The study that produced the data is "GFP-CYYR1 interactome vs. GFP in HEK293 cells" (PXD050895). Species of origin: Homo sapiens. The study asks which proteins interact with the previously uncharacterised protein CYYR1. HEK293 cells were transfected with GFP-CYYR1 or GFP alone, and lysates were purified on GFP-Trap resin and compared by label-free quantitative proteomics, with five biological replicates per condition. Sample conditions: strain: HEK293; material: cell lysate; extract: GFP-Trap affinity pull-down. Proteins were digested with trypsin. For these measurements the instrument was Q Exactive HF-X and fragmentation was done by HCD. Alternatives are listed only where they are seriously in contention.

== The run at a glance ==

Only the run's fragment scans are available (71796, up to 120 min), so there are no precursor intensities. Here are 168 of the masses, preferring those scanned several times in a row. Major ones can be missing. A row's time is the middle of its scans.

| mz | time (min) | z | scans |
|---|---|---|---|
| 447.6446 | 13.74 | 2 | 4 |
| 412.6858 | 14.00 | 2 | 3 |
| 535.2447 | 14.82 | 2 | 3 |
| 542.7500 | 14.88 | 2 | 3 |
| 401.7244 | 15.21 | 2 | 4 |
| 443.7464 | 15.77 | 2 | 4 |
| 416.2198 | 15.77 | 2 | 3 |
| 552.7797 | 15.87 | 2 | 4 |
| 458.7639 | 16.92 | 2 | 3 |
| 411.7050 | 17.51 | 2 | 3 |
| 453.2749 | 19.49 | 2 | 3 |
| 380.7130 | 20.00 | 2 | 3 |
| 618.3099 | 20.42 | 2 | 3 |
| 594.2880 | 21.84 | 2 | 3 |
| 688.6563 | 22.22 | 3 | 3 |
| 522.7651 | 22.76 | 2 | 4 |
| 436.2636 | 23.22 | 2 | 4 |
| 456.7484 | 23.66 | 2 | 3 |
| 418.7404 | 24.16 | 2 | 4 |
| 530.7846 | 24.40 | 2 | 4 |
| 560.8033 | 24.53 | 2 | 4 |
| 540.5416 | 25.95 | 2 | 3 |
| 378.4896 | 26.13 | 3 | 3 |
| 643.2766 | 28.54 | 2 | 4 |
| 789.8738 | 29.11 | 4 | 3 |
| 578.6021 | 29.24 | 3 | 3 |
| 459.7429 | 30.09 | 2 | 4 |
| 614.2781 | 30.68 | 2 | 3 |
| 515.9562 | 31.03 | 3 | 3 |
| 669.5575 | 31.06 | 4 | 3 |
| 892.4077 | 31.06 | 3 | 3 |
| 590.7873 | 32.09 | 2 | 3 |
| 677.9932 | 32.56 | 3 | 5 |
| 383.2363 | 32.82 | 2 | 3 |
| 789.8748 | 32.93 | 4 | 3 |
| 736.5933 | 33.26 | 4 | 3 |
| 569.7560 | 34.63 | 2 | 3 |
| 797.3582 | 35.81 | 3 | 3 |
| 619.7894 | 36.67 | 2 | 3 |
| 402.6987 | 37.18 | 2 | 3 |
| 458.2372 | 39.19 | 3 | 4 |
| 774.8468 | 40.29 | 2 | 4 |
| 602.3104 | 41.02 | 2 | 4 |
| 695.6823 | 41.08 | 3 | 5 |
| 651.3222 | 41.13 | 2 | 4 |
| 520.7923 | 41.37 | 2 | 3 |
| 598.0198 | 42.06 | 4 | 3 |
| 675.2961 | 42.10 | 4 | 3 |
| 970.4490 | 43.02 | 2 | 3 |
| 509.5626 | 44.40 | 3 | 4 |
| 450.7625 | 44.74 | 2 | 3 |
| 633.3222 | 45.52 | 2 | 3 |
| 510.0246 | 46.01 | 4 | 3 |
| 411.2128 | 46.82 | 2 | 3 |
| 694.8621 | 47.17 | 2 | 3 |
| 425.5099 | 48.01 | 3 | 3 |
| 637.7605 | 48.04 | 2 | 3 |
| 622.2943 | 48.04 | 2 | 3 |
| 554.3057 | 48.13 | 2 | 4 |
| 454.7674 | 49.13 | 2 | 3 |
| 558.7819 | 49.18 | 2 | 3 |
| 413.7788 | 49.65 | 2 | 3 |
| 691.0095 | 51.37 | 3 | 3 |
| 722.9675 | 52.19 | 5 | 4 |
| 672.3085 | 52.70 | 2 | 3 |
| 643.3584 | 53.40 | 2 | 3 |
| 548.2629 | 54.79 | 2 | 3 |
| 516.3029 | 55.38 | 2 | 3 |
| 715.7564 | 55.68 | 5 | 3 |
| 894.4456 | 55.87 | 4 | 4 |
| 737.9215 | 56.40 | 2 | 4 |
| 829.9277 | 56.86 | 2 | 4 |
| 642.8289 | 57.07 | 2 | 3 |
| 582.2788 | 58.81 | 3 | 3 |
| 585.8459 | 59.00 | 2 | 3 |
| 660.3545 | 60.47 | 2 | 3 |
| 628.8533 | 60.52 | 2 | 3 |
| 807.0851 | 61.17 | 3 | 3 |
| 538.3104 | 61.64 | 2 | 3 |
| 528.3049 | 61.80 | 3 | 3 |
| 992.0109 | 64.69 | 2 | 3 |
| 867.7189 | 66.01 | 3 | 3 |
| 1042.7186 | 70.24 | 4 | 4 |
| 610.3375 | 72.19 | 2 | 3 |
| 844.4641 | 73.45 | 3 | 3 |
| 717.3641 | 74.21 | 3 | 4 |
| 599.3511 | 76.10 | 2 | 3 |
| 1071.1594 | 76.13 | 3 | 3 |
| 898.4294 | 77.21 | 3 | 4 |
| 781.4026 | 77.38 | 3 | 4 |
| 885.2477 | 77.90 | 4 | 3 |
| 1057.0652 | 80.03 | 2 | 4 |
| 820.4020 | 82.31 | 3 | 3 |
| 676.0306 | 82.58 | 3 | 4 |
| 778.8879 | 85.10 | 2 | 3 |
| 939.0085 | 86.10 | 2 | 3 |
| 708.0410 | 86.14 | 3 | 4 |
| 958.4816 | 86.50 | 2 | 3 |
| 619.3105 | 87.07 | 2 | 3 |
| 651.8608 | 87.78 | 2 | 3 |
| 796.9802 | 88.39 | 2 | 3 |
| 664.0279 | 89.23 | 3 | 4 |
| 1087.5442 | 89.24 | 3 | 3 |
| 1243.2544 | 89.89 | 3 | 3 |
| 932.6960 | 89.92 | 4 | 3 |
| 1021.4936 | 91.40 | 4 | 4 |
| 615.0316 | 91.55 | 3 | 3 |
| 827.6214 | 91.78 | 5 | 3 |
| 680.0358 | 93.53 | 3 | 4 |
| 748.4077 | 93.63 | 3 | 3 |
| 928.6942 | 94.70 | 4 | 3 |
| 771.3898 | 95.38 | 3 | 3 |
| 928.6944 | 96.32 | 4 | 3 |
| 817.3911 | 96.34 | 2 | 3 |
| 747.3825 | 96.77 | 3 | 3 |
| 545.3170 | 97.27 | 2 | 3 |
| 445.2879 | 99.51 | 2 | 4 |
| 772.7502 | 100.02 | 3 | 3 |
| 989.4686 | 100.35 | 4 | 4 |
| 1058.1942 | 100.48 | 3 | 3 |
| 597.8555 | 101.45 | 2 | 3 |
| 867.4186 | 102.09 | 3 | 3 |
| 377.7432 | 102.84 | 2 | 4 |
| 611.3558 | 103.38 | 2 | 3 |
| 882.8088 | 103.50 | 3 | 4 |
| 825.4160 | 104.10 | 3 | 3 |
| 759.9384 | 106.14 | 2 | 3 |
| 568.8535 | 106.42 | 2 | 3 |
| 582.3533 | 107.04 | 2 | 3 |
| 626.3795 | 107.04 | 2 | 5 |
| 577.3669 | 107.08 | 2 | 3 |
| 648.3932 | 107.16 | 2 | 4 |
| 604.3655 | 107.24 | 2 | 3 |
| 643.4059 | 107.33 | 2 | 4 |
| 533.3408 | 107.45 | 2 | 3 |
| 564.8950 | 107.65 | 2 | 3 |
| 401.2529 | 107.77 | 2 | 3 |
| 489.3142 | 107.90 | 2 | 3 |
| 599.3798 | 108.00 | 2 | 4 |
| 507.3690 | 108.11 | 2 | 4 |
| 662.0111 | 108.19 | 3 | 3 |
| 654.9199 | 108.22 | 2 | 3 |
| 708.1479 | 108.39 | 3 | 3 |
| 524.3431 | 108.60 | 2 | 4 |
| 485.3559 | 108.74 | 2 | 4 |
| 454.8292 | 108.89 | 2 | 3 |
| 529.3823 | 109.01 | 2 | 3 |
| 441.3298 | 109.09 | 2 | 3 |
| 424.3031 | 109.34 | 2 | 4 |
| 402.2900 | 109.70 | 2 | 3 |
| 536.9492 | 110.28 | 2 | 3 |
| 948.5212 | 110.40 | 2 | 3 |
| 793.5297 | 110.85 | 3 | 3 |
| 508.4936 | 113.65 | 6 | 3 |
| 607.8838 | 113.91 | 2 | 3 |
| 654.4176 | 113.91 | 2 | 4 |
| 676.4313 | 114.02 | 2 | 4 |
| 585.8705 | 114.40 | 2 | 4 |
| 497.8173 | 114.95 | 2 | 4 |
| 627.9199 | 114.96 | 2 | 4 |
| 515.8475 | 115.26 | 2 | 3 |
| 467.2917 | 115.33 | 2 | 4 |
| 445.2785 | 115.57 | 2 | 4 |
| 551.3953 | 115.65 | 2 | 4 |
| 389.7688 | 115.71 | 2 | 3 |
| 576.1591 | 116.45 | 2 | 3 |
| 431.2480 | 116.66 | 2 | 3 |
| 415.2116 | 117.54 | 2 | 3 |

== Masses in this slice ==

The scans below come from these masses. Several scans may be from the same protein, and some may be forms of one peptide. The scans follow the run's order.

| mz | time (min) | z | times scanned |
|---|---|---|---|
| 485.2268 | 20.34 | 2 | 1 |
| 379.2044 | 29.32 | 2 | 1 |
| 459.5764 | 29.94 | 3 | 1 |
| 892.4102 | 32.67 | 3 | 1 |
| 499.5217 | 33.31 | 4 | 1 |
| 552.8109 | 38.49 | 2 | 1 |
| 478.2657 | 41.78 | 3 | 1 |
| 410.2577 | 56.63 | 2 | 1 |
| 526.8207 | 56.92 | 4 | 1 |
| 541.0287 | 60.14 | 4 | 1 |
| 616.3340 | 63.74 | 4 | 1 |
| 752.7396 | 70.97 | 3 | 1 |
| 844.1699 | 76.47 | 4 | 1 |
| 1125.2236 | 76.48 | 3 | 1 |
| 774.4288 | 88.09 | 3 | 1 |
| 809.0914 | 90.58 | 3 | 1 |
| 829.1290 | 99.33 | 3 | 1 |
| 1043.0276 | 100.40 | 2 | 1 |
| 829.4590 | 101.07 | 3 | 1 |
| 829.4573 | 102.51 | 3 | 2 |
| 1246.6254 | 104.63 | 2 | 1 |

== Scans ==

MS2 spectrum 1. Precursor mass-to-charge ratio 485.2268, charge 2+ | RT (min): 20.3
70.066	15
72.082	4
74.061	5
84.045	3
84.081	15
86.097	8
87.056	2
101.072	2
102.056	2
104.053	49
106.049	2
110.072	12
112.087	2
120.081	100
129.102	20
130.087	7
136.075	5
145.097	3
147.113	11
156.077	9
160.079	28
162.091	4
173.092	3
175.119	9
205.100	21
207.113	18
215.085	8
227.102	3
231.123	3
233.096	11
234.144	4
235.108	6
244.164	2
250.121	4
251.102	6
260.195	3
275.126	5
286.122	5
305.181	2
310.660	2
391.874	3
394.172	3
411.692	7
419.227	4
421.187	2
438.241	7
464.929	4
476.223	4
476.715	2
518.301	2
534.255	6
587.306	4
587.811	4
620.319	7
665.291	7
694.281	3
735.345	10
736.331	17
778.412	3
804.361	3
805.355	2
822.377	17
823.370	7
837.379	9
ID: FSDDRVCK
Assignment confidence: 0.98
Protein: Putative RNA-binding protein Luc7-like 2 (LUC7L2, Q9Y383)
Annotation: 147.113 is y1 | 250.121 is y2 | 620.319 is y5 | 310.660 is y5 2+ | 735.345 is y6 | 822.377 is y7 | 411.692 is y7 2+ | 235.108 is b2 | 129.102 is y1-H2O | 130.087 is y1-NH3 | 233.096 is y2-NH3 | 804.361 is y7-H2O | 805.355 is y7-NH3 | 207.113 is a2 | 476.223 is p-H2O 2+ | 476.715 is p-NH3 2+ | 72.082 is imm. V | 84.081 is imm. K-NH3 | 112.087 is imm. R-NH3 | 120.081 is imm. F
Apparently also in the isolation window: MTAMDNASK [z=2] - 234.144 is y2 | 305.181 is y3 | 419.227 is y4 | 534.255 is y5 | 665.291 is y6 | 736.331 is y7 | 837.379 is y8

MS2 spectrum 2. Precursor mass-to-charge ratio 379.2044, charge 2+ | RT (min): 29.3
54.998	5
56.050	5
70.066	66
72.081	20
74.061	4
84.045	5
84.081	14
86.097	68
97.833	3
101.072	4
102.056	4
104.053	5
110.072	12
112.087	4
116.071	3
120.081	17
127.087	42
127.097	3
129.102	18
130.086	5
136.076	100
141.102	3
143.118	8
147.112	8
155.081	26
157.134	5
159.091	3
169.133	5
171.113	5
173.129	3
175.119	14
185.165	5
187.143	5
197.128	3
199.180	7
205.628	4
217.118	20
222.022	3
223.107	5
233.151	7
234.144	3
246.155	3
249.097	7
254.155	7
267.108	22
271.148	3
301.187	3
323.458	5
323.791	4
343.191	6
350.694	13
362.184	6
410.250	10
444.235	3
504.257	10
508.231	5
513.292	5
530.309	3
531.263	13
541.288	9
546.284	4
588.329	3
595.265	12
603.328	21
ID: GPVRMPT
Assignment confidence: 0.90
Protein: Small ribosomal subunit protein uS10 (RPS20, P60866)
Annotation: 217.118 is y2 | 504.257 is y4 | 603.328 is y5 | 350.694 is y6 2+ | 155.081 is b2 | 410.250 is b4 | 205.628 is b4 2+ | 541.288 is b5 | 271.148 is b5 2+ | 102.056 is y1-H2O | 127.087 is a2 | 513.292 is a5 | 70.066 is imm. P | 72.081 is imm. V | 74.061 is imm. T | 104.053 is imm. M | 112.087 is imm. R-NH3

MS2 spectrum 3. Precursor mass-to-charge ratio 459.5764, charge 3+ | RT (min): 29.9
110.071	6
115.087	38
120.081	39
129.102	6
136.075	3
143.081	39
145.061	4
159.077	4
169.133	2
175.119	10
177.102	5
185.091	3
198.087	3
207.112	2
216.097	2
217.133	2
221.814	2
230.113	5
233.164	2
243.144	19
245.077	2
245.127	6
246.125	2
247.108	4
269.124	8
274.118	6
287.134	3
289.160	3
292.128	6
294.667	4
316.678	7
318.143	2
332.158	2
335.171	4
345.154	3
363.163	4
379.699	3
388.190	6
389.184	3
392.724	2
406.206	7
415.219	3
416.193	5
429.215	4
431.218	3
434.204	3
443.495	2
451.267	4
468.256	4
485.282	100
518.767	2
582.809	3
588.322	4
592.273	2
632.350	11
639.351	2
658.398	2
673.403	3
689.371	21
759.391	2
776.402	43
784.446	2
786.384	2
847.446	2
ID: DGQKYPVHIYR via the M+1 peak
Assignment confidence: 0.45
Other possibilities: another sequence or form 0.55
Protein: DNA repair and recombination protein RAD54B (RAD54B, Q9Y620), if the peptide is right
Annotation: 175.119 is y1 | 451.267 is y3 | 588.322 is y4 | 294.667 is y4 2+ | 784.446 is y6 | 392.724 is y6 2+ | 592.273 is b5 | 145.061 is a2 | 110.071 is imm. H | 136.075 is imm. Y

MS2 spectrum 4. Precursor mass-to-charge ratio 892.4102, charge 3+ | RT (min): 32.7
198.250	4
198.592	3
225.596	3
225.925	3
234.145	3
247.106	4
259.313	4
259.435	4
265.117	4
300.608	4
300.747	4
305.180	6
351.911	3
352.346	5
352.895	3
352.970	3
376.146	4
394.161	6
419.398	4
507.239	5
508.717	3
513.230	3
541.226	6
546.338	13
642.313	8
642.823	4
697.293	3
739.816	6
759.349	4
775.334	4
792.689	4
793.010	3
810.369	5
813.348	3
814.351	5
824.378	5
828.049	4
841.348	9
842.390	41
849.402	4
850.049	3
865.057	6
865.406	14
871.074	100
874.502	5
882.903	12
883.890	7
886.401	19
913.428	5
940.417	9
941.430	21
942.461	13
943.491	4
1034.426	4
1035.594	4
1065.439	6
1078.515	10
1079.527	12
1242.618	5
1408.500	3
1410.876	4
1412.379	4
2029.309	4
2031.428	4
ID: none found

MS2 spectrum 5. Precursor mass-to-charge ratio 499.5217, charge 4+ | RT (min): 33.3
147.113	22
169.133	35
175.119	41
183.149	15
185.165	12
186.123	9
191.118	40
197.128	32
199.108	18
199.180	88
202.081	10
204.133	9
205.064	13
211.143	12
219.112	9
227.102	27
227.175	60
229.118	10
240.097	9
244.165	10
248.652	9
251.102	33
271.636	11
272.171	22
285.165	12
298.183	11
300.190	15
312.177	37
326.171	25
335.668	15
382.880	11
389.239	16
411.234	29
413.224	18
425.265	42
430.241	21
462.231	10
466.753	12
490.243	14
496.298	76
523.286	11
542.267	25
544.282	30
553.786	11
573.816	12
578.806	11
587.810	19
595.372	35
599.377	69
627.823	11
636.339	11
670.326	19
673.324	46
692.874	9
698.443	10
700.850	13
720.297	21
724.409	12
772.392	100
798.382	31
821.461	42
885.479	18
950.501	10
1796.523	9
ID: AFKDTGKTPVEPEVAIHR
Assignment confidence: 0.99
Protein: Small ribosomal subunit protein uS10 (RPS20, P60866)
Annotation: 175.119 is y1 | 312.177 is y2 | 425.265 is y3 | 496.298 is y4 | 248.652 is y4 2+ | 595.372 is y5 | 298.183 is y5 2+ | 724.409 is y6 | 821.461 is y7 | 411.234 is y7 2+ | 950.501 is y8 | 573.816 is y10 2+ | 382.880 is y10 3+ | 219.112 is b2 | 462.231 is b4 | 523.286 is b10 2+ | 587.810 is b11 2+ | 636.339 is b12 2+ | 700.850 is b13 2+ | 466.753 is y8-H2O 2+ | 578.806 is b11-H2O 2+ | 627.823 is b12-NH3 2+ | 191.118 is a2 | 326.171 is PVE internal

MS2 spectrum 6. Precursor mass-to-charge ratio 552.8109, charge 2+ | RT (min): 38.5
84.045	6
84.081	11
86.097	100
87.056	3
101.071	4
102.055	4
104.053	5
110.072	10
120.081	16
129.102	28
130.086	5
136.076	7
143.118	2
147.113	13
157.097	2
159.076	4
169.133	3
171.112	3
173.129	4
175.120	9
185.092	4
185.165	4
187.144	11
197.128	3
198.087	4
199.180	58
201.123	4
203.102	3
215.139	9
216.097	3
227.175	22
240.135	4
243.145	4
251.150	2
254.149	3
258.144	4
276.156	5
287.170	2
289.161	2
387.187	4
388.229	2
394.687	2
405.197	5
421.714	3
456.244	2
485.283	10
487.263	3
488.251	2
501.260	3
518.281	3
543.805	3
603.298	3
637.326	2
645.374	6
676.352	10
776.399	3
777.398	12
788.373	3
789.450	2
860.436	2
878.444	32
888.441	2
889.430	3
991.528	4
ID: LLTTGTIEEK
Assignment confidence: 0.99
Protein: DNA repair and recombination protein RAD54B (RAD54B, Q9Y620)
Annotation: 147.113 is y1 | 276.156 is y2 | 405.197 is y3 | 518.281 is y4 | 676.352 is y6 | 777.398 is y7 | 878.444 is y8 | 991.528 is y9 | 227.175 is b2 | 129.102 is y1-H2O | 130.086 is y1-NH3 | 258.144 is y2-H2O | 387.187 is y3-H2O | 501.260 is y4-NH3 | 860.436 is y8-H2O | 487.263 is y9-H2O 2+ | 199.180 is a2 | 543.805 is p-H2O 2+ | 159.076 is TG internal | 185.092 is TT-H2O internal | 187.144 is LT-CO internal | 197.128 is LT-H2O internal | 203.102 is TT internal | 215.139 is LT internal | 84.045 is imm. E-H2O | 84.081 is imm. K-NH3 | 86.097 is imm. L/I | 102.055 is imm. E

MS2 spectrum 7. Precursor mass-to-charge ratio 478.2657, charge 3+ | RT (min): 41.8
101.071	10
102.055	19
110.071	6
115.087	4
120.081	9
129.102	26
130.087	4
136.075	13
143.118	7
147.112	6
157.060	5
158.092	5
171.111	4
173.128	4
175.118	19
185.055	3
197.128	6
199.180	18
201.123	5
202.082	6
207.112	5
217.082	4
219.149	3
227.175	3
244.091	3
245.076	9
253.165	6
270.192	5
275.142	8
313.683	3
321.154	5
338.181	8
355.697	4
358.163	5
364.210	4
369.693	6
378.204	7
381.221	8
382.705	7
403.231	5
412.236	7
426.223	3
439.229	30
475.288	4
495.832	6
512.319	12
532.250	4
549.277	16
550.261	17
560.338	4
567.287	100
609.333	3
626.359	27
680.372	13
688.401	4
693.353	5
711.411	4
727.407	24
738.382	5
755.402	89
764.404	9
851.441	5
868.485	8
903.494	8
ID: SNSLKPLSMSQLK
Assignment confidence: 0.90
Protein: DNA repair and recombination protein RAD54B (RAD54B, Q9Y620)
Annotation: 147.112 is y1 | 475.288 is y4 | 693.353 is y6 | 903.494 is y8 | 202.082 is b2 | 129.102 is y1-H2O | 130.087 is y1-NH3 | 338.181 is y6-H2O 2+ | 185.055 is b2-NH3 | 609.333 is b6-H2O | 101.071 is imm. Q

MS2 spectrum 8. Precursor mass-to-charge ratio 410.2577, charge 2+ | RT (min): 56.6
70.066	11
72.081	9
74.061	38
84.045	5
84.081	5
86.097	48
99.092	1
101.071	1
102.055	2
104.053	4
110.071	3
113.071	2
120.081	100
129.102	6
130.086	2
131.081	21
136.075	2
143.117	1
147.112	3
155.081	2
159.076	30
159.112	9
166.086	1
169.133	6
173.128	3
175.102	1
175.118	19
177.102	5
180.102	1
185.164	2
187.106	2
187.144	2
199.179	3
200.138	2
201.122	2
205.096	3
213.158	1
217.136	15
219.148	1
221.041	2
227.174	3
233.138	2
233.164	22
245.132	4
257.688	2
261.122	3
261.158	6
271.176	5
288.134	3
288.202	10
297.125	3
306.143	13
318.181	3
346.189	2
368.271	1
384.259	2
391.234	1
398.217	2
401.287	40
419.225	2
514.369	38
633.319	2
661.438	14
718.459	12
ID: TGFLILR
Assignment confidence: 0.70
Other possibilities: another sequence or form 0.30
Annotation: 175.118 is y1 | 288.202 is y2 | 401.287 is y3 | 514.369 is y4 | 257.688 is y4 2+ | 661.438 is y5 | 718.459 is y6 | 159.076 is b2 | 306.143 is b3 | 419.225 is b4 | 271.176 is y2-NH3 | 384.259 is y3-NH3 | 288.134 is b3-H2O | 74.061 is a1 | 131.081 is a2 | 391.234 is a4 | 177.102 is GF-CO internal | 199.179 is LI-CO internal | 205.096 is GF internal | 227.174 is LI internal | 233.164 is FL-CO internal | 261.158 is FL internal | 318.181 is GFL internal | 86.097 is imm. L/I | 120.081 is imm. F

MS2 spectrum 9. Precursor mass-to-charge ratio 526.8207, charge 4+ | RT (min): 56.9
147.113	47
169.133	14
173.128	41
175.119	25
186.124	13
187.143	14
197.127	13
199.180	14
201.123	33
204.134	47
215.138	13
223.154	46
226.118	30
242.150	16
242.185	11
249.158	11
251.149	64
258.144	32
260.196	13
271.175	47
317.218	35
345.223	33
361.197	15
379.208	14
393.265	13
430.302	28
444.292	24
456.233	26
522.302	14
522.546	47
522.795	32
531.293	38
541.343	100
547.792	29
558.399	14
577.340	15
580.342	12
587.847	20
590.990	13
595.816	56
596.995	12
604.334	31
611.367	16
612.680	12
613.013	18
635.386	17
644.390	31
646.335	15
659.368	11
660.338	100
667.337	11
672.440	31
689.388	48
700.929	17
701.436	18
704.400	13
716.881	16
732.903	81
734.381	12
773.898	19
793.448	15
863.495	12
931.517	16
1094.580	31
ID: KLPIKGAEHLSLLYPVAVR
Assignment confidence: 0.90
Protein: SH2 domain-containing adapter protein B (SHB, Q15464)
Annotation: 175.119 is y1 | 345.223 is y3 | 444.292 is y4 | 541.343 is y5 | 271.175 is y5 2+ | 704.400 is y6 | 242.185 is b2 | 587.847 is b11 2+ | 644.390 is b12 2+ | 700.929 is b13 2+ | 635.386 is b12-H2O 2+ | 701.436 is b13 2+ M+1
Apparently also in the isolation window: HLQLAIRNDEELNKLLGK [z=4] - 147.113 is y1 | 204.134 is y2 | 251.149 is b2 | 317.218 is y3 | 379.208 is b3 | 430.302 is y4 | 558.399 is y5 | 672.440 is y6

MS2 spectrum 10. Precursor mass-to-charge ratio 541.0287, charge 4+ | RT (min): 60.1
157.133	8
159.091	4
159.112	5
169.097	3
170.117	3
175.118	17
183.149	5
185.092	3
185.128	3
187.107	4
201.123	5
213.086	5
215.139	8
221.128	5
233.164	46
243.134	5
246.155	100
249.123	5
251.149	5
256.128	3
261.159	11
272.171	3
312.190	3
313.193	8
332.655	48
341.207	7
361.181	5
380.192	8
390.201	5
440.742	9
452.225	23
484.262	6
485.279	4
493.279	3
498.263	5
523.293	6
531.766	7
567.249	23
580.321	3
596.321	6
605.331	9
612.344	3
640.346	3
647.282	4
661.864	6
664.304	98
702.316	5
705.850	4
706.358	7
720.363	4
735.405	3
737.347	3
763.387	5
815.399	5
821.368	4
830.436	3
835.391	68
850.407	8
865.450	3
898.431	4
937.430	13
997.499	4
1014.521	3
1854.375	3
ID: FLELHLEDKVSSVPDNYR
Assignment confidence: 0.99
Protein: Diphthine--ammonia ligase (DPH6, Q7L8W6)
Annotation: 175.118 is y1 | 452.225 is y3 | 567.249 is y4 | 664.304 is y5 | 332.655 is y5 2+ | 850.407 is y7 | 937.430 is y8 | 261.159 is b2 | 390.201 is b3 | 640.346 is b5 | 997.499 is b8 | 647.282 is y5-NH3 | 485.279 is b4-H2O | 233.164 is a2 | 159.112 is VS-CO internal | 169.097 is VS-H2O internal | 185.092 is PD-CO internal | 187.107 is VS internal | 213.086 is PD internal | 215.139 is LE-CO internal | 243.134 is LE internal | 251.149 is LH internal | 380.192 is ELH internal | 493.279 is LELH internal

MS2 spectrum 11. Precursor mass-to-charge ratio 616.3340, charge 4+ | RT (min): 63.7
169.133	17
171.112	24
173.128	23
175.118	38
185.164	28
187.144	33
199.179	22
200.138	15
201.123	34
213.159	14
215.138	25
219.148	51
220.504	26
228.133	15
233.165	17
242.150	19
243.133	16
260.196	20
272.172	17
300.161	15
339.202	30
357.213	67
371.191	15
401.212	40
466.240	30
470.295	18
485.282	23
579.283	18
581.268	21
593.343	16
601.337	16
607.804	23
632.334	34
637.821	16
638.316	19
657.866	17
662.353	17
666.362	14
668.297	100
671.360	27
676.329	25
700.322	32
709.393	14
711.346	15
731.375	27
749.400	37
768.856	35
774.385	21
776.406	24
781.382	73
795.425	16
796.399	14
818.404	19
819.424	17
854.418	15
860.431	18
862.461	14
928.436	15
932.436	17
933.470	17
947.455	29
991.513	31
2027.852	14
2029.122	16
ID: LVKEKEEVEGISVGAILSDYQR
Assignment confidence: 0.90
Protein: Diphthine--ammonia ligase (DPH6, Q7L8W6)
Annotation: 175.118 is y1 | 466.240 is y3 | 581.268 is y4 | 668.297 is y5 | 781.382 is y6 | 213.159 is b2 | 470.295 is b4 | 200.138 is b5 3+ | 671.360 is b12 2+ | 749.400 is b14 2+ | 666.362 is b19 3+ | 662.353 is b12-H2O 2+ | 776.406 is b15-NH3 2+ | 185.164 is a2 | 228.133 is VGA internal | 242.150 is GAI internal | 339.202 is VKE-H2O internal | 357.213 is VKE internal

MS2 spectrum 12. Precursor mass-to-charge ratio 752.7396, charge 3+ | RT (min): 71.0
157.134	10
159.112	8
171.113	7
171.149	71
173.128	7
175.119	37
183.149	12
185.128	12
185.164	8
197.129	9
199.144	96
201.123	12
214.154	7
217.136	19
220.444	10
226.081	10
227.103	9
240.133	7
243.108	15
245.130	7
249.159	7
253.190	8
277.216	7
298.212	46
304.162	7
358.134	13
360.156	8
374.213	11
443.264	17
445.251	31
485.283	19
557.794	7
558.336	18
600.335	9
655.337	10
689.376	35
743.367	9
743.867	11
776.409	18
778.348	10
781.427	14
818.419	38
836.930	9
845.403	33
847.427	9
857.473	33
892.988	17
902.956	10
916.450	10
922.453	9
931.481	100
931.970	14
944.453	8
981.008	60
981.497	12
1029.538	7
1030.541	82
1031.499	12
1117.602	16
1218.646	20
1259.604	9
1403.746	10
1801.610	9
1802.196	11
ID: EIRDKFPEVIINFPDPAQK
Assignment confidence: 0.45
Other possibilities: another sequence or form 0.55
Protein: Vigilin (HDLBP, Q00341), if the peptide is right
Annotation: 443.264 is y4 | 655.337 is y6 | 916.450 is y8 | 1029.538 is y9 | 557.794 is b9 2+
Apparently also in the isolation window: VVVVGDQSAGKTSVLEMIAQAR [z=3] - 175.119 is y1 | 199.144 is b2 | 298.212 is b3 | 374.213 is y3 | 445.251 is y4 | 558.336 is y5 | 689.376 is y6 | 818.419 is y7 | 1117.602 is y10 | 1218.646 is y11

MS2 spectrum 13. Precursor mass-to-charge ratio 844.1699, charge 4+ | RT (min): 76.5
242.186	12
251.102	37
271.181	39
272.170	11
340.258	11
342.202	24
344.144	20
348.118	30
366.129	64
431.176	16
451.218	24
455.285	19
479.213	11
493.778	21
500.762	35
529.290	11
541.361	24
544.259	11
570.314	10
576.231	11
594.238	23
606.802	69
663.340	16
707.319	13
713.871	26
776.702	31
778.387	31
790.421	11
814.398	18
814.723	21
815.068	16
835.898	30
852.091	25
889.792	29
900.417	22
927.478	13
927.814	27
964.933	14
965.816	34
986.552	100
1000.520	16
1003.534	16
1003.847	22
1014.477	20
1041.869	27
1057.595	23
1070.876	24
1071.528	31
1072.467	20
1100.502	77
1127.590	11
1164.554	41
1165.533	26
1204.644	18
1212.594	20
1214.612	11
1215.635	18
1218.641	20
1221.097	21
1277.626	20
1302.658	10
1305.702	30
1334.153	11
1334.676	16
ID: YSDIDIILLKGDVEEDETIPDSEQDIRPR
Assignment confidence: 0.99
Protein: Transportin-1 (TNPO1, Q92973)
Annotation: 272.170 is y2 | 541.361 is y4 | 271.181 is y4 2+ | 1000.520 is y8 | 500.762 is y8 2+ | 1212.594 is y10 | 606.802 is y10 2+ | 663.340 is y11 2+ | 713.871 is y12 2+ | 778.387 is y13 2+ | 835.898 is y14 2+ | 900.417 is y15 2+ | 964.933 is y16 2+ | 1014.477 is y17 2+ | 1100.502 is y19 2+ | 1164.554 is y20 2+ | 776.702 is y20 3+ | 1221.097 is y21 2+ | 814.398 is y21 3+ | 1277.626 is y22 2+ | 852.091 is y22 3+ | 1334.153 is y23 2+ | 889.792 is y23 3+ | 927.478 is y24 3+ | 965.816 is y25 3+ | 1003.534 is y26 3+ | 1041.869 is y27 3+ | 1070.876 is y28 3+ | 251.102 is b2 | 366.129 is b3 | 479.213 is b4 | 594.238 is b5 | 707.319 is b6 | 348.118 is b3-H2O | 576.231 is b5-H2O | 451.218 is a4 | 242.186 is LK internal | 340.258 is IIL internal | 342.202 is IDI internal | 344.144 is DID internal | 431.176 is SDID internal | 455.285 is IDII internal | 927.814 is y24 3+ M+1

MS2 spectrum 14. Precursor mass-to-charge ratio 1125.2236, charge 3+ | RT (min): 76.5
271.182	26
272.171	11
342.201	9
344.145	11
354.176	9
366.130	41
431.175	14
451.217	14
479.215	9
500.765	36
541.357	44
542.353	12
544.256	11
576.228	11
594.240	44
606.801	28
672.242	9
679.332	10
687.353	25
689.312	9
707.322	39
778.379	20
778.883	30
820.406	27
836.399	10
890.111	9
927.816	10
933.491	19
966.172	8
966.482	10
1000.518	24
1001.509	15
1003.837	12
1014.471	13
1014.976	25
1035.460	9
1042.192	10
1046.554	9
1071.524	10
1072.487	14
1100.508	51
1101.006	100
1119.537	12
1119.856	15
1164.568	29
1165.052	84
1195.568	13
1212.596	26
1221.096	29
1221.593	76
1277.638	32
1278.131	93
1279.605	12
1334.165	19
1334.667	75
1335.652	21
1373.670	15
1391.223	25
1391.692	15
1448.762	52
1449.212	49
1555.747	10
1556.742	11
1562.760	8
The same neutral mass as scan 13, at another charge and at about the same time. Shared peaks include that scan's y10 2+, y13 2+, y17 2+, y19 2+, y20 2+, y21 2+, y22 2+ and y23 2+.
ID: YSDIDIILLKGDVEEDETIPDSEQDIRPR
Assignment confidence: 0.99
Protein: Transportin-1 (TNPO1, Q92973)
Annotation: 272.171 is y2 | 541.357 is y4 | 271.182 is y4 2+ | 1000.518 is y8 | 500.765 is y8 2+ | 1212.596 is y10 | 606.801 is y10 2+ | 1555.747 is y13 | 778.379 is y13 2+ | 1014.471 is y17 2+ | 1100.508 is y19 2+ | 1164.568 is y20 2+ | 1221.096 is y21 2+ | 1277.638 is y22 2+ | 1334.165 is y23 2+ | 366.130 is b3 | 479.215 is b4 | 594.240 is b5 | 707.322 is b6 | 820.406 is b7 | 933.491 is b8 | 1195.568 is y10-NH3 | 576.228 is b5-H2O | 689.312 is b6-H2O | 451.217 is a4 | 679.332 is a6 | 1119.537 is p-NH3 3+ | 342.201 is IDI internal | 344.145 is DID internal | 431.175 is SDID internal | 672.242 is PDSEQD internal | 778.883 is y13 2+ M+1 | 1014.976 is y17 2+ M+1 | 1101.006 is y19 2+ M+1 | 1221.593 is y21 2+ M+1 | 1278.131 is y22 2+ M+1 | 1556.742 is y13 M+1

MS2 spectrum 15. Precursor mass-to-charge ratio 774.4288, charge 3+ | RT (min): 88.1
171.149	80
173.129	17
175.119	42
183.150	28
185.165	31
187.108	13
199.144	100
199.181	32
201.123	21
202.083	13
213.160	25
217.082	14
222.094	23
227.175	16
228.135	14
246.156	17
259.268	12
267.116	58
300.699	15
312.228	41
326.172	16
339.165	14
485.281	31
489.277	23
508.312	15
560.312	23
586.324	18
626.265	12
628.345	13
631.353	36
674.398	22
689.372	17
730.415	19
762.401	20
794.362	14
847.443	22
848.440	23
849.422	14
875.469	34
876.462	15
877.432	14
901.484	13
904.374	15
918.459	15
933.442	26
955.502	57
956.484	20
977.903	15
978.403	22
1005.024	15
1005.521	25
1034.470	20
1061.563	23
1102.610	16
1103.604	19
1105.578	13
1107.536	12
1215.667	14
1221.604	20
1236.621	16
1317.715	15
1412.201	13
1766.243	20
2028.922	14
ID: VVLVSNYTQTLNILQEVCKR via the M+1 peak
Assignment confidence: 0.90
Protein: DNA repair and recombination protein RAD54B (RAD54B, Q9Y620)
Annotation: 175.119 is y1 | 762.401 is y6 | 875.469 is y7 | 1102.610 is y9 | 1215.667 is y10 | 955.502 is y16 2+ | 1005.024 is y17 2+ | 1061.563 is y18 2+ | 199.144 is b2 | 312.228 is b3 | 1105.578 is b10 | 171.149 is a2 | 1005.521 is y17 2+ M+1 | 1103.604 is y9 M+1

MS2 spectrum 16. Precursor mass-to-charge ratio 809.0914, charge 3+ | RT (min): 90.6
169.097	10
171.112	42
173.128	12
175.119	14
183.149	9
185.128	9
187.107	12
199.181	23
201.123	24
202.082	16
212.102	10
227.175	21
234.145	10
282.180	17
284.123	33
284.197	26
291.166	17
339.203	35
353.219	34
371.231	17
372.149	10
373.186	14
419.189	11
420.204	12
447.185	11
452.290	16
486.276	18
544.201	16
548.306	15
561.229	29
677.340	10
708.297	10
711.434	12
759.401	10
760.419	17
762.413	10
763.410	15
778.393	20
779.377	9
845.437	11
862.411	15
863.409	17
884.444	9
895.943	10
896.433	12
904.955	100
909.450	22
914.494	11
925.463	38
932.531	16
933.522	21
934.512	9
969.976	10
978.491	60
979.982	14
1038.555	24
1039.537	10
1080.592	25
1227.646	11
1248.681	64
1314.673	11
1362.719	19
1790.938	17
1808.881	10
ID: GLLSVFPADYNPLLFTEKESGK
Assignment confidence: 0.99
Protein: DNA repair and recombination protein RAD54B (RAD54B, Q9Y620)
Annotation: 291.166 is y3 | 420.204 is y4 | 548.306 is y5 | 677.340 is y6 | 778.393 is y7 | 925.463 is y8 | 1038.555 is y9 | 1248.681 is y11 | 1362.719 is y12 | 763.410 is y13 2+ | 1808.881 is y16 | 904.955 is y16 2+ | 978.491 is y17 2+ | 171.112 is b2 | 284.197 is b3 | 371.231 is b4 | 187.107 is y2-NH3 | 895.943 is y16-H2O 2+ | 896.433 is y16-NH3 2+ | 969.976 is y17-NH3 2+ | 353.219 is b4-H2O | 452.290 is b5-H2O | 169.097 is PA internal | 173.128 is LS-CO internal | 199.181 is LL-CO internal | 201.123 is LS internal | 212.102 is NP internal | 227.175 is LL internal | 284.123 is PAD internal | 447.185 is PADY internal | 561.229 is PADYN internal

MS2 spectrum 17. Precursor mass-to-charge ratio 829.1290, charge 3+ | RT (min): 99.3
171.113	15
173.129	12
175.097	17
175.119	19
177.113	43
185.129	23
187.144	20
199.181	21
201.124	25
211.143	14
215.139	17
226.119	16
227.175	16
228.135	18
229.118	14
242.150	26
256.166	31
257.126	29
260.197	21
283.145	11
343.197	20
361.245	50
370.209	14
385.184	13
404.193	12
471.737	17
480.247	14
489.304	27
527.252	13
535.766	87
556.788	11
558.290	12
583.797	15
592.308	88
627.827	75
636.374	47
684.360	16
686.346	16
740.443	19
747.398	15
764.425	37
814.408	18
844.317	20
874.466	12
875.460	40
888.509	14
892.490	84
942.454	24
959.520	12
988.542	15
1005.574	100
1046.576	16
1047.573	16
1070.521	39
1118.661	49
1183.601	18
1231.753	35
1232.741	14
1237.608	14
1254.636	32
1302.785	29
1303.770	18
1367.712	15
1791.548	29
ID: AALSSQQQQQLALLLQQFQTLK
Assignment confidence: 0.99
Protein: GRB10-interacting GYF protein 2 (GIGYF2, Q6Y7W6)
Annotation: 260.197 is y2 | 361.245 is y3 | 489.304 is y4 | 636.374 is y5 | 764.425 is y6 | 892.490 is y7 | 1005.574 is y8 | 1118.661 is y9 | 1231.753 is y10 | 1302.785 is y11 | 256.166 is b3 | 343.197 is b4 | 558.290 is b6 | 686.346 is b7 | 814.408 is b8 | 942.454 is b9 | 1070.521 is b10 | 1183.601 is b11 | 1254.636 is b12 | 1367.712 is b13 | 747.398 is y6-NH3 | 874.466 is y7-H2O | 875.460 is y7-NH3 | 988.542 is y8-NH3 | 1237.608 is b12-NH3 | 173.129 is LS-CO internal | 185.129 is AL internal | 187.144 is TL-CO internal | 199.181 is LL-CO internal | 201.124 is LS internal | 215.139 is TL internal | 227.175 is LL internal | 242.150 is QL internal | 257.126 is QQ internal | 370.209 is QQL internal | 385.184 is QQQ internal | 404.193 is QQF internal

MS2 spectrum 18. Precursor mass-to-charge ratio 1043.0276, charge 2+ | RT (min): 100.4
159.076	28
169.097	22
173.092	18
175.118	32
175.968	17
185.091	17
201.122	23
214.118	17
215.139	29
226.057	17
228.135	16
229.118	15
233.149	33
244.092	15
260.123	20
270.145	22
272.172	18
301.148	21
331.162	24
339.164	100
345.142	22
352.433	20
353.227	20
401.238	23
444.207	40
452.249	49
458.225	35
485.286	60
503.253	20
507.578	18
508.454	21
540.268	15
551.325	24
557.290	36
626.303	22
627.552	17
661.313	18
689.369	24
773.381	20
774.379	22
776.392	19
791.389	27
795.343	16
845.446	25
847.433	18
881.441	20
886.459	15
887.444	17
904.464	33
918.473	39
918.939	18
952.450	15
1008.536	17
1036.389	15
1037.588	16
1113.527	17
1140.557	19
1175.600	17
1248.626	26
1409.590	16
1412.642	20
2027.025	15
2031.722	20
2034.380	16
ID: ITENVSFIFQNITTQATGT
Assignment confidence: 0.90
Protein: DNA repair and recombination protein RAD54B (RAD54B, Q9Y620)
Annotation: 215.139 is b2 | 458.225 is b4 | 557.290 is b5 | 791.389 is b7 | 904.464 is b8 | 159.076 is y2-H2O | 260.123 is y3-H2O | 331.162 is y4-H2O | 661.313 is y7-H2O | 540.268 is b5-NH3 | 626.303 is b6-H2O | 773.381 is b7-H2O | 886.459 is b8-H2O | 887.444 is b8-NH3 | 301.148 is NVS internal | 444.207 is TENV internal

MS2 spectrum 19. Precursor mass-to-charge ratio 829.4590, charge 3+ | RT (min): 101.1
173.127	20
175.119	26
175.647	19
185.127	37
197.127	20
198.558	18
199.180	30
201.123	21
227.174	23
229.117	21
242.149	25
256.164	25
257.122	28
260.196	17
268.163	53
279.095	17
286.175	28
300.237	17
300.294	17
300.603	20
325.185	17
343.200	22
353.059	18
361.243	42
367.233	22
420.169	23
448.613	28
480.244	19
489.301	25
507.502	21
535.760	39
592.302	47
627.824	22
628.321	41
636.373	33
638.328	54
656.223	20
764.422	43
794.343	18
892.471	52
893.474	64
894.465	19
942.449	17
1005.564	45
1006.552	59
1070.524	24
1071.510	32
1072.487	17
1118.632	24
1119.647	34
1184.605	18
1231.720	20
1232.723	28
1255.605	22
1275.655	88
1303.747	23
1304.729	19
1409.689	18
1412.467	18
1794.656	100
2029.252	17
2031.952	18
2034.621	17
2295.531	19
Against scan 17, this peptide measures about 0.99 Da heavier. Recurring here: scan 17's b4, b9, b10, y2, y3, y4, y5 and y6. Moved by the same mass: that scan's y7 to 893.474, y8 to 1006.552, y9 to 1119.647, y10 to 1232.723, y11 to 1303.747.
ID: AALSSQQQQQLALLLQ(deam)QFQTLK
Assignment confidence: 0.95
Protein: GRB10-interacting GYF protein 2 (GIGYF2, Q6Y7W6)
Annotation: 260.196 is y2 | 361.243 is y3 | 489.301 is y4 | 636.373 is y5 | 764.422 is y6 | 893.474 is y7 | 1006.552 is y8 | 1119.647 is y9 | 1232.723 is y10 | 1303.747 is y11 | 256.164 is b3 | 343.200 is b4 | 942.449 is b9 | 1070.524 is b10 | 325.185 is b4-H2O

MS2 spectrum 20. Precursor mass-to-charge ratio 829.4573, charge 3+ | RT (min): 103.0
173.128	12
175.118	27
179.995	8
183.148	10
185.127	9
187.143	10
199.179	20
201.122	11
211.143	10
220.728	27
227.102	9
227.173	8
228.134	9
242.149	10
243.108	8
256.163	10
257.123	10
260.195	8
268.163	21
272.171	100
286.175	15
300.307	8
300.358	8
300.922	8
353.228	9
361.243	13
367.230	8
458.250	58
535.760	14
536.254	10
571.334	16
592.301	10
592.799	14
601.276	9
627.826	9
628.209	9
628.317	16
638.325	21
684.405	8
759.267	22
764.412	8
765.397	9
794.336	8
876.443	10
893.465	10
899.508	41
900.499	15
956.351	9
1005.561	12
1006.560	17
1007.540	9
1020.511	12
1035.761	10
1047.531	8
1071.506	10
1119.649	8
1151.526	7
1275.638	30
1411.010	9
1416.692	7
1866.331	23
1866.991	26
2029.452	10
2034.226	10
ID: AALSSQQQQQLALLLQQ(deam)FQTLK
Assignment confidence: 0.45
Other possibilities: AALSSQQQQQLALLLQQFQ(deam)TLK 0.40; another sequence or form 0.15
The doubt is over which residue is modified.
Protein: GRB10-interacting GYF protein 2 (GIGYF2, Q6Y7W6)
Annotation (top candidate): 260.195 is y2 | 361.243 is y3 | 893.465 is y7 | 1006.560 is y8 | 1119.649 is y9 | 256.163 is b3 | 876.443 is y7-NH3

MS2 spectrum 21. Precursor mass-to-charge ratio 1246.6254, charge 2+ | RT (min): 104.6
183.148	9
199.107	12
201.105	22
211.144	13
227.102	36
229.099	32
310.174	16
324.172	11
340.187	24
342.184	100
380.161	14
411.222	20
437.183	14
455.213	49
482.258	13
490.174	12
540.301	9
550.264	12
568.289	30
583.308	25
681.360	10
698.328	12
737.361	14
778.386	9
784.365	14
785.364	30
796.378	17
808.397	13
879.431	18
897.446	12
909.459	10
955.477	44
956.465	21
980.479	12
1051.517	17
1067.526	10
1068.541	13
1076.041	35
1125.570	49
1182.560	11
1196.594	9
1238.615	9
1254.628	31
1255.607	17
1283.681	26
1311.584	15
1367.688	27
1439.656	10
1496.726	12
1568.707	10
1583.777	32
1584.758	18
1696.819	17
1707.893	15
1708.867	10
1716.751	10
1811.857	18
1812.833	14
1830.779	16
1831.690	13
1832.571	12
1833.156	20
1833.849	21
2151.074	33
ID: MPIPELDLSELEGLGLSDTATYK
Assignment confidence: 0.99
Protein: Protein AF1q (MLLT11, Q13015)
Annotation: 310.174 is y2 | 411.222 is y3 | 482.258 is y4 | 583.308 is y5 | 698.328 is y6 | 785.364 is y7 | 955.477 is y9 | 1068.541 is y10 | 1254.628 is y12 | 1496.726 is y14 | 1583.777 is y15 | 1811.857 is y17 | 2151.074 is y20 | 1076.041 is y20 2+ | 229.099 is b2 | 342.184 is b3 | 568.289 is b5 | 681.360 is b6 | 796.378 is b7 | 909.459 is b8 | 1125.570 is b10 | 1238.615 is b11 | 1367.688 is b12 | 1707.893 is b16 | 1051.517 is y10-NH3 | 897.446 is y17-H2O 2+ | 1067.526 is y20-NH3 2+ | 324.172 is b3-H2O | 550.264 is b5-H2O | 778.386 is b7-H2O | 201.105 is a2 | 183.148 is PI-CO internal | 199.107 is PE-CO internal | 211.144 is PI internal | 227.102 is PE internal | 340.187 is IPE internal | 455.213 is PELD internal
Apparently also in the isolation window: LCYVALDFEQEMATAASSSSLEK [z=2] - 380.161 is b3 | 737.361 is y7 | 808.397 is y8 | 980.479 is y10 | 1182.560 is y12 | 1311.584 is b11 | 1439.656 is y14 | 1568.707 is y15

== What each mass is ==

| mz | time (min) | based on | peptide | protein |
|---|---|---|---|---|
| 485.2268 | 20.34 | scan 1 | FSDDRVCK | LUC7L2 |
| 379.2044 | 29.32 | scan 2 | GPVRMPT | RPS20 |
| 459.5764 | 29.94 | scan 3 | DGQKYPVHIYR via the M+1 peak (only a guess) | RAD54B, if the peptide is right |
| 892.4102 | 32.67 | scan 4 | unknown | - |
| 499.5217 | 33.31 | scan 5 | AFKDTGKTPVEPEVAIHR | RPS20 |
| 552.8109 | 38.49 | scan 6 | LLTTGTIEEK | RAD54B |
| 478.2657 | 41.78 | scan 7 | SNSLKPLSMSQLK | RAD54B |
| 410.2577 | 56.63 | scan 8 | TGFLILR (uncertain) | - |
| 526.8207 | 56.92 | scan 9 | KLPIKGAEHLSLLYPVAVR | SHB |
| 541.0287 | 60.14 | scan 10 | FLELHLEDKVSSVPDNYR | DPH6 |
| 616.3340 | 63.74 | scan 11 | LVKEKEEVEGISVGAILSDYQR | DPH6 |
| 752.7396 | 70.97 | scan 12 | EIRDKFPEVIINFPDPAQK (only a guess) | HDLBP, if the peptide is right |
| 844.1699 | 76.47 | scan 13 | YSDIDIILLKGDVEEDETIPDSEQDIRPR | TNPO1 |
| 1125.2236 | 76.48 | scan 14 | YSDIDIILLKGDVEEDETIPDSEQDIRPR | TNPO1 |
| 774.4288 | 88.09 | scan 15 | VVLVSNYTQTLNILQEVCKR via the M+1 peak | RAD54B |
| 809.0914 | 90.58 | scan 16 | GLLSVFPADYNPLLFTEKESGK | RAD54B |
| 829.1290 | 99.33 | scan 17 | AALSSQQQQQLALLLQQFQTLK | GIGYF2 |
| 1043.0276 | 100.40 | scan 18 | ITENVSFIFQNITTQATGT | RAD54B |
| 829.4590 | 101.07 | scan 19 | AALSSQQQQQLALLLQ(deam)QFQTLK | GIGYF2 |
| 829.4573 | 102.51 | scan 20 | AALSSQQQQQLALLLQQ(deam)FQTLK (site uncertain) | GIGYF2 |
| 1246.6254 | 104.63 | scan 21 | MPIPELDLSELEGLGLSDTATYK | MLLT11 |

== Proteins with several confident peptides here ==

- Scans 2 and 5: 2 peptides of Small ribosomal subunit protein uS10 (RPS20, P60866). These scans cover residues 2-19 and 52-58 of its 119 residues.
- Scans 6, 7, 15, 16 and 18: 5 peptides of DNA repair and recombination protein RAD54B (RAD54B, Q9Y620). These scans cover residues 622-643, 663-682, 768-777, 860-872 and 892-910 of its 910 residues. Scan 3 may belong here too.
- Scans 10 and 11: 2 peptides of Diphthine--ammonia ligase (DPH6, Q7L8W6). These scans cover residues 102-123 and 242-259 of its 267 residues.